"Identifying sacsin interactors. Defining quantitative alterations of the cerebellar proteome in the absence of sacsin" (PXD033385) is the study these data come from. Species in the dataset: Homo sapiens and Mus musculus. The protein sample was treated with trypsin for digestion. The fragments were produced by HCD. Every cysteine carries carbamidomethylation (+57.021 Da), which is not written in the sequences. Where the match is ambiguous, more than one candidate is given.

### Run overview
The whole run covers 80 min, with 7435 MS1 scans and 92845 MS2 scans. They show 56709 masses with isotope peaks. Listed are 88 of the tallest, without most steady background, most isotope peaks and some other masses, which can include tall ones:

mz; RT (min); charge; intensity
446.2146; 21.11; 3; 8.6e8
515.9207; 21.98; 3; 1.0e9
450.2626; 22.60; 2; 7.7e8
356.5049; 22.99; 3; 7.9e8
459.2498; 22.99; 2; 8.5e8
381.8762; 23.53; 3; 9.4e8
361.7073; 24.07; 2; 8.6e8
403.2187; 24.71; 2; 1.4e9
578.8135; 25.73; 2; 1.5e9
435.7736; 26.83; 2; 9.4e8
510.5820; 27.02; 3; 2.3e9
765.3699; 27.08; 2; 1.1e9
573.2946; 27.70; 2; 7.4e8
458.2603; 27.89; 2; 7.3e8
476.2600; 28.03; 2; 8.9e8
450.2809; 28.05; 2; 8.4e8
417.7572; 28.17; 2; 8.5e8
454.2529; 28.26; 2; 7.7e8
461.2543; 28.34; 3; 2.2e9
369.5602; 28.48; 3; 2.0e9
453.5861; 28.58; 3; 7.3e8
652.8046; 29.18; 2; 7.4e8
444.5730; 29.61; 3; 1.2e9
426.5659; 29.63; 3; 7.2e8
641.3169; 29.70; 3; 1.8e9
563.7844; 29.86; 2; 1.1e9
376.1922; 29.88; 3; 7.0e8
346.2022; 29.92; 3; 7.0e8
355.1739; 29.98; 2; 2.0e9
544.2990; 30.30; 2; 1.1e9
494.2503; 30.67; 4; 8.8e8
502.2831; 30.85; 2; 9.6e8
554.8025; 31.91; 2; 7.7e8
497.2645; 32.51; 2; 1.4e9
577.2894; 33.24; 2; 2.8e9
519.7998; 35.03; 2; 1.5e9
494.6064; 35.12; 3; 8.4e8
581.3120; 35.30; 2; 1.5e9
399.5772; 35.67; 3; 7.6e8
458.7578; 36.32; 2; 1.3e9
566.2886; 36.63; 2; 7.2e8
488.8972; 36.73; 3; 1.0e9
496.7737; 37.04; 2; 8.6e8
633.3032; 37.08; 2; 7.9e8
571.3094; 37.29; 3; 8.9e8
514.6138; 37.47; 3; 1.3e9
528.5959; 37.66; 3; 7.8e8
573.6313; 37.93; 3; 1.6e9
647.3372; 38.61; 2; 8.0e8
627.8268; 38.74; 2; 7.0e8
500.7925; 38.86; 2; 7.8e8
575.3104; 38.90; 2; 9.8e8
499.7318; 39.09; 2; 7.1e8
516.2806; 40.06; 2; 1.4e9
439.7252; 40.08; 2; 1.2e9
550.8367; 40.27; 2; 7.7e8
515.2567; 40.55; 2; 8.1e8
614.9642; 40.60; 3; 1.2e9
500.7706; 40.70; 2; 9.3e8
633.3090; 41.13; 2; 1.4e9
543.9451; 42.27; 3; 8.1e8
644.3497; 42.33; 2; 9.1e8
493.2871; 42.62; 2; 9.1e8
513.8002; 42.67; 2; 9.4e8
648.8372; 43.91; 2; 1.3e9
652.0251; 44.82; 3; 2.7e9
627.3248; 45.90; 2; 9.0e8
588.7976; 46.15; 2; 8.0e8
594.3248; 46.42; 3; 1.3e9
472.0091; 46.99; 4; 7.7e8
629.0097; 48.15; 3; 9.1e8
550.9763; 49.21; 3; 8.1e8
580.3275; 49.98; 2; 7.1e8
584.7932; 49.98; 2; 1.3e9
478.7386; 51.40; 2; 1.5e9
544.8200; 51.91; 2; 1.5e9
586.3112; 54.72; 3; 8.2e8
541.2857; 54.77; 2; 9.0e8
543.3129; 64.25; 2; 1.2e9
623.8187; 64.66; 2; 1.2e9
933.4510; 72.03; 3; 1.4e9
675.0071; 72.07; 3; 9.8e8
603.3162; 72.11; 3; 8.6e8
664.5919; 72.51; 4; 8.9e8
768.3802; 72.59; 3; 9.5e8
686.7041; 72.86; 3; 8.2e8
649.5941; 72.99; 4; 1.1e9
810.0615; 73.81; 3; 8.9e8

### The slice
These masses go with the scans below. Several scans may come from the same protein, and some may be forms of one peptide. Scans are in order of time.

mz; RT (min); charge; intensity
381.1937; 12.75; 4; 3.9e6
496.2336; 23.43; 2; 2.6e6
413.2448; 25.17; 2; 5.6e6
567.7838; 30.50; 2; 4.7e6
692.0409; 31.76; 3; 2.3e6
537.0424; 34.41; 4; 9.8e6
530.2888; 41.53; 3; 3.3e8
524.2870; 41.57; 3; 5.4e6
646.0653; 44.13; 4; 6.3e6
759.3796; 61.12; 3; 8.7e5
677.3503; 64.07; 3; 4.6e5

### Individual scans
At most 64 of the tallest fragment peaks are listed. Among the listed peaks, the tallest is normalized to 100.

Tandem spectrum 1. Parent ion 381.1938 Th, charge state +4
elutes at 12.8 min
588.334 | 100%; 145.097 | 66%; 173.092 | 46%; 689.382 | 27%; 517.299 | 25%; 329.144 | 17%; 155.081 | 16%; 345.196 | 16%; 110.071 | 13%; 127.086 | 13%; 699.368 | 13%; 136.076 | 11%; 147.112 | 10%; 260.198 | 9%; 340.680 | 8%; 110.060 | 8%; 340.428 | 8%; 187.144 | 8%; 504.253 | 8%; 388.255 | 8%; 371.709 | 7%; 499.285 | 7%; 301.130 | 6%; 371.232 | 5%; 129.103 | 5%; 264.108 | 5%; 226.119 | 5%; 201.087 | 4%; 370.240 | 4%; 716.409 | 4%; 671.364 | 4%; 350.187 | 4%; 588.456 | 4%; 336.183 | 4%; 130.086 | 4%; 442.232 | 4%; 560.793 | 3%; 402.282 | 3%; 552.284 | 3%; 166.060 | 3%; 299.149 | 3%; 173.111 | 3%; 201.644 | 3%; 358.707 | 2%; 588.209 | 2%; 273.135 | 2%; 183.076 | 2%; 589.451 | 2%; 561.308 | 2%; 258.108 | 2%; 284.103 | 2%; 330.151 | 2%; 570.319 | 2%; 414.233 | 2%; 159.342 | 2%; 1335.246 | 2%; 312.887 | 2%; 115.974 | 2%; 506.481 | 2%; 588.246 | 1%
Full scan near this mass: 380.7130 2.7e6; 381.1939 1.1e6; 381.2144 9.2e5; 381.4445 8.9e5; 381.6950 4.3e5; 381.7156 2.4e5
Possible peptides: no peptide assigned

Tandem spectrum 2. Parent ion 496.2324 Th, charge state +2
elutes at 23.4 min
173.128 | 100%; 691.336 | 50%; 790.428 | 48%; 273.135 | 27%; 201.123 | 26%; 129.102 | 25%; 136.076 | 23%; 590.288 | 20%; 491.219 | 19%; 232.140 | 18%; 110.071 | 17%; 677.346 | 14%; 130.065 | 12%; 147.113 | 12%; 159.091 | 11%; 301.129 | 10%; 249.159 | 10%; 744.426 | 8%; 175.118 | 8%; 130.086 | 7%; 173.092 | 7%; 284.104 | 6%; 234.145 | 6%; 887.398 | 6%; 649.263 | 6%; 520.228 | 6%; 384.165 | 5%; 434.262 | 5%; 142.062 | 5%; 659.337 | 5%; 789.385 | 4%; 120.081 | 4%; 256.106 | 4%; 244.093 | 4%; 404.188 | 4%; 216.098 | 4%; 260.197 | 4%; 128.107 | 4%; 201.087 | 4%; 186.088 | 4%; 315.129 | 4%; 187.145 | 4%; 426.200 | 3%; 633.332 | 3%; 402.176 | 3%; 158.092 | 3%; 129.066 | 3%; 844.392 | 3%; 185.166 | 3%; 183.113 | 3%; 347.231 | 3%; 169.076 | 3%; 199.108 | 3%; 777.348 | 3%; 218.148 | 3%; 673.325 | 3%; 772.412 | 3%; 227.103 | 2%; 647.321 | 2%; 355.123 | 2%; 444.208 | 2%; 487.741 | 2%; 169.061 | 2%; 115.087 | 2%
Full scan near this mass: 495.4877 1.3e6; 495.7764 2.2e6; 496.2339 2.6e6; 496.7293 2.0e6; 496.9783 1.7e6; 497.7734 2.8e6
Possible peptides:
* NWTVSGDGR, secure
Protein: Ubiquinol-cytochrome-c reductase complex assembly factor 3 (Uqcc3, Q8K2T4)
Fragment matches:
y1-NH3+: 158.092
imm W: 159.091
y1+: 175.118
y2+: 232.140
a2+: 273.135
b2-NH3+: 284.104
b2+: 301.129
b3-H2O+: 384.165
b3+: 402.176
y4+: 404.188
y5+: 491.219
y6+: 590.288
y7-H2O+: 673.325
y7+: 691.336

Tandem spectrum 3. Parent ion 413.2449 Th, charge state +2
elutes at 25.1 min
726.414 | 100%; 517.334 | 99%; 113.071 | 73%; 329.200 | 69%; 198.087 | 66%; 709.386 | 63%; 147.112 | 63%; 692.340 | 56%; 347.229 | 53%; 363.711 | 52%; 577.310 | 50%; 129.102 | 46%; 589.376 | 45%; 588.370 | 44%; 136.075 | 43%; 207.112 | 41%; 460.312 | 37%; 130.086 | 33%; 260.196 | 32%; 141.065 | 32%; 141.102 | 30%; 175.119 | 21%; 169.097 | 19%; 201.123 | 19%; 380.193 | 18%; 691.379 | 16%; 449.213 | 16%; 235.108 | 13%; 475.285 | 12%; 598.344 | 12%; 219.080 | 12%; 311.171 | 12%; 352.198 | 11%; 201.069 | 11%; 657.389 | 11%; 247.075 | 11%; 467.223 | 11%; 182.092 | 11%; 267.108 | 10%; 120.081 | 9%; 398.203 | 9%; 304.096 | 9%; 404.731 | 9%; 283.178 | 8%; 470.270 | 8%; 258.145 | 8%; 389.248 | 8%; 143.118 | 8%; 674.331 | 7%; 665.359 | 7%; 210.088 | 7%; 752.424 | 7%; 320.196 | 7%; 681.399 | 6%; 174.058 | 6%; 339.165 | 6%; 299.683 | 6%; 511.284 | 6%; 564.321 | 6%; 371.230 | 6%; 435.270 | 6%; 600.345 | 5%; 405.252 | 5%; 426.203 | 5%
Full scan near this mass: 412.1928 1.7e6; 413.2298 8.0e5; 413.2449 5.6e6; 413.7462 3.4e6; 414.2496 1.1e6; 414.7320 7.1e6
Possible peptides: unidentified

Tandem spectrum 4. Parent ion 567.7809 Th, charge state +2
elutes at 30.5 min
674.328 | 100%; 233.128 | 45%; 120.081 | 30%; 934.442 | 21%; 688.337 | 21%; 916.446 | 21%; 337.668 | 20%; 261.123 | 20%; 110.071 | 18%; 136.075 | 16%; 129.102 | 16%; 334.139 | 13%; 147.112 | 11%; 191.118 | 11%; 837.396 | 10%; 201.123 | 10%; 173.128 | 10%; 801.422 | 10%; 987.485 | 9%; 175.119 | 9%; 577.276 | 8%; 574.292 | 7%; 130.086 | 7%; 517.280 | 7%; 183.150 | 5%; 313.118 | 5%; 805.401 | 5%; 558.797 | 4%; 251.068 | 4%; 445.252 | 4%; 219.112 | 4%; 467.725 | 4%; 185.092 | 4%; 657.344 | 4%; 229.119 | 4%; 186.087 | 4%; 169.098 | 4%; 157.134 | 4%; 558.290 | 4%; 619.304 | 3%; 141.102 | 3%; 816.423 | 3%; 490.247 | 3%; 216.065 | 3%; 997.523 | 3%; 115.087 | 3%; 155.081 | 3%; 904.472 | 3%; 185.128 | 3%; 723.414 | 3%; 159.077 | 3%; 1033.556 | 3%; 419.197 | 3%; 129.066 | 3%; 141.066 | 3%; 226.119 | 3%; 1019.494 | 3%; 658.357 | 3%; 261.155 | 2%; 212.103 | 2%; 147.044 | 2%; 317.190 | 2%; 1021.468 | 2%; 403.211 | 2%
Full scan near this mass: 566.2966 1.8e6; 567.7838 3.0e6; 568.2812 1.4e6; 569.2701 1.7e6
Possible peptides:
* LSPYPSSPMR, secure
Protein: WD repeat-containing protein 47 (Wdr47, Q8CGF6)
Fragment matches:
imm Y: 136.075
a2+: 173.128
y1+: 175.119
SP internal: 185.092
b2+: 201.123
PY-CO internal: 233.128
PY internal: 261.123
y6++: 337.668
y3+: 403.211
y7++: 419.197
y8++: 467.725
y4+: 490.247
b5+: 558.290
y5+: 577.276
y6+: 674.328
y7+: 837.396
y8+: 934.442
y9+: 1021.468

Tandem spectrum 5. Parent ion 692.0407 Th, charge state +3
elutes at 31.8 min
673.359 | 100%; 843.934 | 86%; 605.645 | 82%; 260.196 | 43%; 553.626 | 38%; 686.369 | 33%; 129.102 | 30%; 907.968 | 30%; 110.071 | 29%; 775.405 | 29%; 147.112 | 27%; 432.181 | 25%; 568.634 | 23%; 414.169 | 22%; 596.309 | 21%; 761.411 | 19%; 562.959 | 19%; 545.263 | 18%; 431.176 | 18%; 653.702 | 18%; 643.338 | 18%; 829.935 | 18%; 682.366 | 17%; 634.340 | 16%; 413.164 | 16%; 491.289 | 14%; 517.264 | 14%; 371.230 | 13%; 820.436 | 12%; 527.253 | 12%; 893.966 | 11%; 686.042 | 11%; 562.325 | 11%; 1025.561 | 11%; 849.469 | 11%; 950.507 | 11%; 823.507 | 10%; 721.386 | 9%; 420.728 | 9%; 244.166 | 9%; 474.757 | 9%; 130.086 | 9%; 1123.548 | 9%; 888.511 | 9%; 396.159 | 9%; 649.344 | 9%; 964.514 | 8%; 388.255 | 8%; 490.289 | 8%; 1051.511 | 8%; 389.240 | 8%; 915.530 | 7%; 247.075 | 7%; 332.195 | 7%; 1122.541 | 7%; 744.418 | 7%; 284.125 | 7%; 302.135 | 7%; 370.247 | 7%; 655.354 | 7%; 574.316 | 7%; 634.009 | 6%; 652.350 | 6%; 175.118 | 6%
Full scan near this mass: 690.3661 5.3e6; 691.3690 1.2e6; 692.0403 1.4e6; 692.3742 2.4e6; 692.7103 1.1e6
Possible peptides:
* DMIARPRQPVAQWHQLK, secure
Protein: Synaptotagmin-7 (Syt7, Q9R0N7)
Fragment matches:
imm H: 110.071
y1-H2O+: 129.102
y1-NH3+: 130.086
y1+: 147.112
b2+: 247.075
y2+: 260.196
y3-H2O+: 370.247
y3-NH3+: 371.230
y3+: 388.255
b7++: 420.728
y16+++: 653.702
b12-H2O++: 673.359
b12++: 682.366
precursor-H2O+++: 686.042
precursor-NH3+++: 686.369
y12++: 744.418
b13++: 775.405
b14++: 843.934
y14-NH3++: 849.469
b15++: 907.968
b16++: 964.514

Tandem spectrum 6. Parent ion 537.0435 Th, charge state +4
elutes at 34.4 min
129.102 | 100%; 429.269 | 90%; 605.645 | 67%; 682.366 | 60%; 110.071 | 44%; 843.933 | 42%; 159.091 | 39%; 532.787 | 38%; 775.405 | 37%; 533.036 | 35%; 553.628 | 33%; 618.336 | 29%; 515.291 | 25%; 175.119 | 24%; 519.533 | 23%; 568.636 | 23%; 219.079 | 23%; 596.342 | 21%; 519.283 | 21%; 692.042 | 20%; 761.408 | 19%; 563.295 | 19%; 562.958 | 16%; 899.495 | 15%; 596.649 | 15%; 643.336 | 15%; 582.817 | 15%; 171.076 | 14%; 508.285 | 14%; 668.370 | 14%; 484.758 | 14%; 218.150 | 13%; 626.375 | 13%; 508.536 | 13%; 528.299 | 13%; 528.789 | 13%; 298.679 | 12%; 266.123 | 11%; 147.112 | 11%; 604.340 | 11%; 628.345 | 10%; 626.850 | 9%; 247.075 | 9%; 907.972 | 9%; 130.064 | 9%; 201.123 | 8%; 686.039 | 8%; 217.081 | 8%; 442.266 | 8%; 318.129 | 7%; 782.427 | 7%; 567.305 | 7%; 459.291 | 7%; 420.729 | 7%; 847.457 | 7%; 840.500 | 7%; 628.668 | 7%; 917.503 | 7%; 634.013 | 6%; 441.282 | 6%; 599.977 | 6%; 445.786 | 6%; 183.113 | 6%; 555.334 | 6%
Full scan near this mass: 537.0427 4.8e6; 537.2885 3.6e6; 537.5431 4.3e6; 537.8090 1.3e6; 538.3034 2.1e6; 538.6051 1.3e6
Against scan 5, this peptide measures about 71.04 Da heavier. Shared peaks include that scan's b2+, b7++, b12++, b13++, b14++ and b15++. Moved by the same mass: that scan's y3+ to 459.291 (y4+ here).
Possible peptides:
* DMIARPRQPVAQWHQLKA, secure
Protein: Synaptotagmin-7 (Syt7, Q9R0N7)
Fragment matches:
imm H: 110.071
imm W: 159.091
y2-NH3+: 201.123
y2+: 218.150
a2+: 219.079
b2+: 247.075
HQ internal: 266.123
y5++: 298.679
b7++: 420.729
y4-H2O+: 441.282
y4-NH3+: 442.266
y4+: 459.291
b8++: 484.758
y17++++: 508.285
y17++++ 13C: 508.536
precursor-NH3++++: 532.787
precursor-NH3++++ 13C: 533.036
b14+++: 562.958
b14+++ 13C: 563.295
b10++: 582.817
b15+++: 605.645
b11++: 618.336
b16+++: 643.336
b12++: 682.366
b17+++: 686.039
b13++: 775.405
y6+: 782.427
b14++: 843.933
b15++: 907.972

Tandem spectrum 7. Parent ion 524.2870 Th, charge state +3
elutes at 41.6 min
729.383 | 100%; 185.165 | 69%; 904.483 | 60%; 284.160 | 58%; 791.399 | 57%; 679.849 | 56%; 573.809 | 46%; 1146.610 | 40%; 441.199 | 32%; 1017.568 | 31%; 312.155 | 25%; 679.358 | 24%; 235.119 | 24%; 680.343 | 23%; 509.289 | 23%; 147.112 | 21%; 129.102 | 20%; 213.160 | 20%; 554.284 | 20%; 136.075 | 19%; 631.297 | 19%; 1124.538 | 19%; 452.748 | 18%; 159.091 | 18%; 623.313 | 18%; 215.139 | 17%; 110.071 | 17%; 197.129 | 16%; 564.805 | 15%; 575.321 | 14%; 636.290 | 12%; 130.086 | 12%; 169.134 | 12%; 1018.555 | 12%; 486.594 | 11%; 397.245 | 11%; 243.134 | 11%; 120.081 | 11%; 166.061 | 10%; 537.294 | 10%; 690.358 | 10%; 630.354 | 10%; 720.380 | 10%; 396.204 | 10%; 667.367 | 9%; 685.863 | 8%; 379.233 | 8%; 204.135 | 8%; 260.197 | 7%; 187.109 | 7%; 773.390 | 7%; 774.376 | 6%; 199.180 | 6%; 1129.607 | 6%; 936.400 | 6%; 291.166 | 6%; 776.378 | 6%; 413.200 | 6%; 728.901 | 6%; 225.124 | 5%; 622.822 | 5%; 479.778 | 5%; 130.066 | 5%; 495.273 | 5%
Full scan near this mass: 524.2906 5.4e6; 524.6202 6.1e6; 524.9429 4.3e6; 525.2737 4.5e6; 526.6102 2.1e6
Possible peptides:
* IDT[Dehydrated]IEIITDRQSGK, favoured
* ID[Dehydrated]TIEIITDRQSGK, outside chance
Protein: Heterogeneous nuclear ribonucleoproteins A2/B1 (Hnrnpa2b1, O88569)
Fragment matches, taking the likeliest candidate:
y1-H2O+: 129.102
y1-NH3+: 130.086
y1+: 147.112
T[Dehydrated]I-CO internal: 169.134
y2-NH3+: 187.109
T[Dehydrated]I internal: 197.129
y2+: 204.135
IT internal: 215.139
IE-H2O internal: 225.124
IE internal: 243.134
a3+: 284.160
y3+: 291.166
b3+: 312.155
y7++: 396.204
DT[Dehydrated]IE internal: 441.199
y8++: 452.748
y13+++: 486.594
y9++: 509.289
b5+: 554.284
y10-H2O++: 564.805
y10++: 573.809
y5+: 575.321
y11++: 630.354
b6+: 667.367
y6+: 690.358
y13-H2O++: 720.380
y13++: 729.383
y7-H2O+: 773.390
y7-NH3+: 774.376
y7+: 791.399
y8+: 904.483
y9+: 1017.568
y10+: 1146.610

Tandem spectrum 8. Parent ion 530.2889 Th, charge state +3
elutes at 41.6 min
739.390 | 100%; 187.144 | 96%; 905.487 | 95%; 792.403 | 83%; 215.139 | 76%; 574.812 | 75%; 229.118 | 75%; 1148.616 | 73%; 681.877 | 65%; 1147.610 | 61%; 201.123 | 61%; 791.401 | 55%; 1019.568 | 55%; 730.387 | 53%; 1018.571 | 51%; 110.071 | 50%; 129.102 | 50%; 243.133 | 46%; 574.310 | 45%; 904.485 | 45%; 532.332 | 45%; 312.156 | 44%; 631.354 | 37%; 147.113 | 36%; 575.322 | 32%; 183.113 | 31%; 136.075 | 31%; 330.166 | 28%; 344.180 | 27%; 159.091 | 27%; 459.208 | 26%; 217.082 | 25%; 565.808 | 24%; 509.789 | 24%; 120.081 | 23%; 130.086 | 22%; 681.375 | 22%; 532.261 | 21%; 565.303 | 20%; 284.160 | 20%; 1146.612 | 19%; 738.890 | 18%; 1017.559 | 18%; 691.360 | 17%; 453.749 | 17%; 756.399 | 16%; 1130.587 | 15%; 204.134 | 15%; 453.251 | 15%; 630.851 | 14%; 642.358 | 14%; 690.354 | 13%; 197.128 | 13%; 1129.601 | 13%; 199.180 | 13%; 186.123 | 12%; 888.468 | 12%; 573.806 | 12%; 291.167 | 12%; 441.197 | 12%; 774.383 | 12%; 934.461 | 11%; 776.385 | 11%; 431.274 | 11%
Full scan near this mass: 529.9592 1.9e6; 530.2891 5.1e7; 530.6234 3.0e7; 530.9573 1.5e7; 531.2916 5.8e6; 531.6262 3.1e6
Possible peptides:
* IDTIEIITDRQSGK, secure
Protein: Heterogeneous nuclear ribonucleoproteins A2/B1 (Hnrnpa2b1, O88569)
Fragment matches:
y1-H2O+: 129.102
y1-NH3+: 130.086
y1+: 147.113
y2-H2O+: 186.123
a2+: 201.123
y2+: 204.134
b2+: 229.118
y3+: 291.167
b3-H2O+: 312.156
b3+: 330.166
TIE internal: 344.180
DTIE internal: 459.208
y10++: 573.806
y5+: 575.322
y6+: 690.354
y7+: 791.401
y8+: 904.485
y10+: 1146.612

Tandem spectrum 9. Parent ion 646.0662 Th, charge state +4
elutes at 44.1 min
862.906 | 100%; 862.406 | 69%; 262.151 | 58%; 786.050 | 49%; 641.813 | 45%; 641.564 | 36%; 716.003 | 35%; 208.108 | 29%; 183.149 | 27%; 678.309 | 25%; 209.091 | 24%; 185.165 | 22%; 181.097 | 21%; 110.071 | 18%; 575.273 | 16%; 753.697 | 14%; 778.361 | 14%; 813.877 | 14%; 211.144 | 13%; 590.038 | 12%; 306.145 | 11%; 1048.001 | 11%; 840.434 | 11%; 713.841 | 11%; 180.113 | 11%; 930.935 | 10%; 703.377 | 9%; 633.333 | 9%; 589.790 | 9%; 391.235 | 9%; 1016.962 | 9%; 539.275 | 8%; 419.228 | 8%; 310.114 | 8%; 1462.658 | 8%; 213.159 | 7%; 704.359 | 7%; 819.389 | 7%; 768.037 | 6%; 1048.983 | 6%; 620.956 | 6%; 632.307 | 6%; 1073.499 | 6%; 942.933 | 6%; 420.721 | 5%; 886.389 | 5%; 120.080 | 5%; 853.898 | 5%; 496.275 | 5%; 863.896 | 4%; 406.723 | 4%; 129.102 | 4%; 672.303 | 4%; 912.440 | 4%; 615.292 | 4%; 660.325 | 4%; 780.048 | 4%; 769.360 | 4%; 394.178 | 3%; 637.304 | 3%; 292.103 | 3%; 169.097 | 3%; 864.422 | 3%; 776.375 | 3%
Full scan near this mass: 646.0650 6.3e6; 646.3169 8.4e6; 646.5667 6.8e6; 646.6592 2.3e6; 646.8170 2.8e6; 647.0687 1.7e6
Possible peptides:
* QPPLLGDHPAEYGEGRGFPSVDSR, secure
Protein: Heterogeneous nuclear ribonucleoprotein L (Hnrnpl, G5E924)
Fragment matches:
imm H: 110.071
imm F: 120.080
PA internal: 169.097
PL-CO internal: 183.149
b2-H2O+: 208.108
b2-NH3+: 209.091
PL internal: 211.144
y2+: 262.151
b3-NH3+: 306.145
GDH internal: 310.114
b4-NH3+: 419.228
b8-H2O++: 420.721
PLLGD internal: 496.275
y10++: 539.275
y16+++: 575.273
y22++++: 589.790
y22++++ 13C: 590.038
y17+++: 620.956
y12++: 632.307
PLLGDH internal: 633.333
precursor-H2O++++: 641.564
precursor-NH3++++: 641.813
y6+: 660.325
y19+++: 678.309
b7-H2O+: 703.377
b7-NH3+: 704.359
y13++: 713.841
y20+++: 716.003
y21+++: 753.697
y14-H2O++: 769.360
y14++: 778.361
y22+++: 786.050
y15++: 813.877
b8-H2O+: 840.434
y16-NH3++: 853.898
y16++: 862.406
y16++ 13C: 862.906
y8+: 864.422
y17++: 930.935
y19++: 1016.962
y20++: 1073.499

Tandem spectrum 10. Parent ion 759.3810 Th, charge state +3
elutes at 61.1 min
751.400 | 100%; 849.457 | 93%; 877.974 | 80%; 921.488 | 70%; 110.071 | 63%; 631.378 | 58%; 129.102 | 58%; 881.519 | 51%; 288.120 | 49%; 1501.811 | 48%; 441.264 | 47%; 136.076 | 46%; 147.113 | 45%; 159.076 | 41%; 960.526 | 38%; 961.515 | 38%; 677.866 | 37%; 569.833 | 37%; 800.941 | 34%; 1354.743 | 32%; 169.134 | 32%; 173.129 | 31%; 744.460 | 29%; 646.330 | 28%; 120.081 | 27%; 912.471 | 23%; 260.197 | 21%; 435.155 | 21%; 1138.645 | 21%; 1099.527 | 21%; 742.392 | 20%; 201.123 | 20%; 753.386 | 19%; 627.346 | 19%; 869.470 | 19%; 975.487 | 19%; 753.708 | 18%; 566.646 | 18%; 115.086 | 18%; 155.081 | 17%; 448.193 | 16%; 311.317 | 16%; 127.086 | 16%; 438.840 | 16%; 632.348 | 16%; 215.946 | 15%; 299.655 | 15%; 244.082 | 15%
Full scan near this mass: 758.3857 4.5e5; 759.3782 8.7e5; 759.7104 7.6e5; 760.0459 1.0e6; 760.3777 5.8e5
Possible peptides:
* TGEM[Oxidation]SGPVFTDSGIHIILRTE, secure
Protein: Peptidyl-prolyl cis-trans isomerase NIMA-interacting 1 (Pin1, Q9QUR7)
Fragment matches:
imm H: 110.071
imm F: 120.081
GP-CO internal: 127.086
GP internal: 155.081
b2+: 159.076
b3+: 288.120
b4+: 435.155
y7++: 441.264
y10++: 569.833
y11++: 627.346
y5+: 631.378
y12++: 677.866
y13-H2O++: 742.392
y6+: 744.460
y13++: 751.400
precursor-H2O+++: 753.386
precursor-NH3+++: 753.708
y14++: 800.941
y15++: 849.457
y16-NH3++: 869.470
y16++: 877.974
y7+: 881.519
y17-H2O++: 912.471
y17++: 921.488
y10+: 1138.645
y12+: 1354.743
y13+: 1501.811

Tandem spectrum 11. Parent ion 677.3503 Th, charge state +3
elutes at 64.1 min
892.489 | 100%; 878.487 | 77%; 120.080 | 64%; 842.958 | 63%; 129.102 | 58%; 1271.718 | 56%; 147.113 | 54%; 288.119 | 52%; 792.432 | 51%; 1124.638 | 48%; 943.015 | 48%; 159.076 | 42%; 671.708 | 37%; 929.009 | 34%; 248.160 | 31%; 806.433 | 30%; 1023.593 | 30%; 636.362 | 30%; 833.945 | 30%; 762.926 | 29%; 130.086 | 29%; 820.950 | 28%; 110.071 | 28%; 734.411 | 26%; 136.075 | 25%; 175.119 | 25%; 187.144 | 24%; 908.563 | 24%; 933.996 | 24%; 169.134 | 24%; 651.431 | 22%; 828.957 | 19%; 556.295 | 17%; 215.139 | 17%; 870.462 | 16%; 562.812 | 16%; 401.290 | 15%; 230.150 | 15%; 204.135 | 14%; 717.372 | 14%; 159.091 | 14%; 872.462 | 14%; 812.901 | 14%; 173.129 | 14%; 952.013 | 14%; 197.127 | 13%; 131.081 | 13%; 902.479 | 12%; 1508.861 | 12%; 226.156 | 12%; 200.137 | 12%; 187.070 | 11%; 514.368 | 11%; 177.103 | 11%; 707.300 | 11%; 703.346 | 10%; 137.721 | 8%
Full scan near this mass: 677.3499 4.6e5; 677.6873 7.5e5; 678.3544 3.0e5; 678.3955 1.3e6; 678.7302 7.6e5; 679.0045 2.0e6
Possible peptides:
* TGEMSGPVFTDSGIHIILR, secure
Protein: Peptidyl-prolyl cis-trans isomerase NIMA-interacting 1 (Pin1, Q9QUR7)
Fragment matches:
imm H: 110.071
imm F: 120.080
a2+: 131.081
b2+: 159.076
y1+: 175.119
b3+: 288.119
y3+: 401.290
y4+: 514.368
y11++: 636.362
y5+: 651.431
y13++: 734.411
y14++: 762.926
y15++: 806.433
y8+: 908.563
y9+: 1023.593
y10+: 1124.638
y11+: 1271.718

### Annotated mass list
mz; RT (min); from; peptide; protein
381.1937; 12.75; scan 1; unassigned; -
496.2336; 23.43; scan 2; NWTVSGDGR; Uqcc3
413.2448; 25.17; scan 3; unassigned; -
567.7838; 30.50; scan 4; LSPYPSSPMR; Wdr47
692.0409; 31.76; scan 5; DMIARPRQPVAQWHQLK; Syt7
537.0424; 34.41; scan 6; DMIARPRQPVAQWHQLKA; Syt7
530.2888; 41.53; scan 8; IDTIEIITDRQSGK; Hnrnpa2b1
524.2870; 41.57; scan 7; IDT[Dehydrated]IEIITDRQSGK (site uncertain); Hnrnpa2b1
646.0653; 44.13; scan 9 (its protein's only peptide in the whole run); QPPLLGDHPAEYGEGRGFPSVDSR; Hnrnpl (rests on one peptide)
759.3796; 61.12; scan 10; TGEM[Oxidation]SGPVFTDSGIHIILRTE; Pin1
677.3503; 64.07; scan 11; TGEMSGPVFTDSGIHIILR; Pin1

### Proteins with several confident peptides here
- Scans 5 and 6: 2 peptides of Synaptotagmin-7 (Syt7, Q9R0N7). These scans cover residues 386-403 of its 403 residues.
- Scans 10 and 11: 2 peptides of Peptidyl-prolyl cis-trans isomerase NIMA-interacting 1 (Pin1, Q9QUR7). These scans cover residues 145-165 of its 165 residues.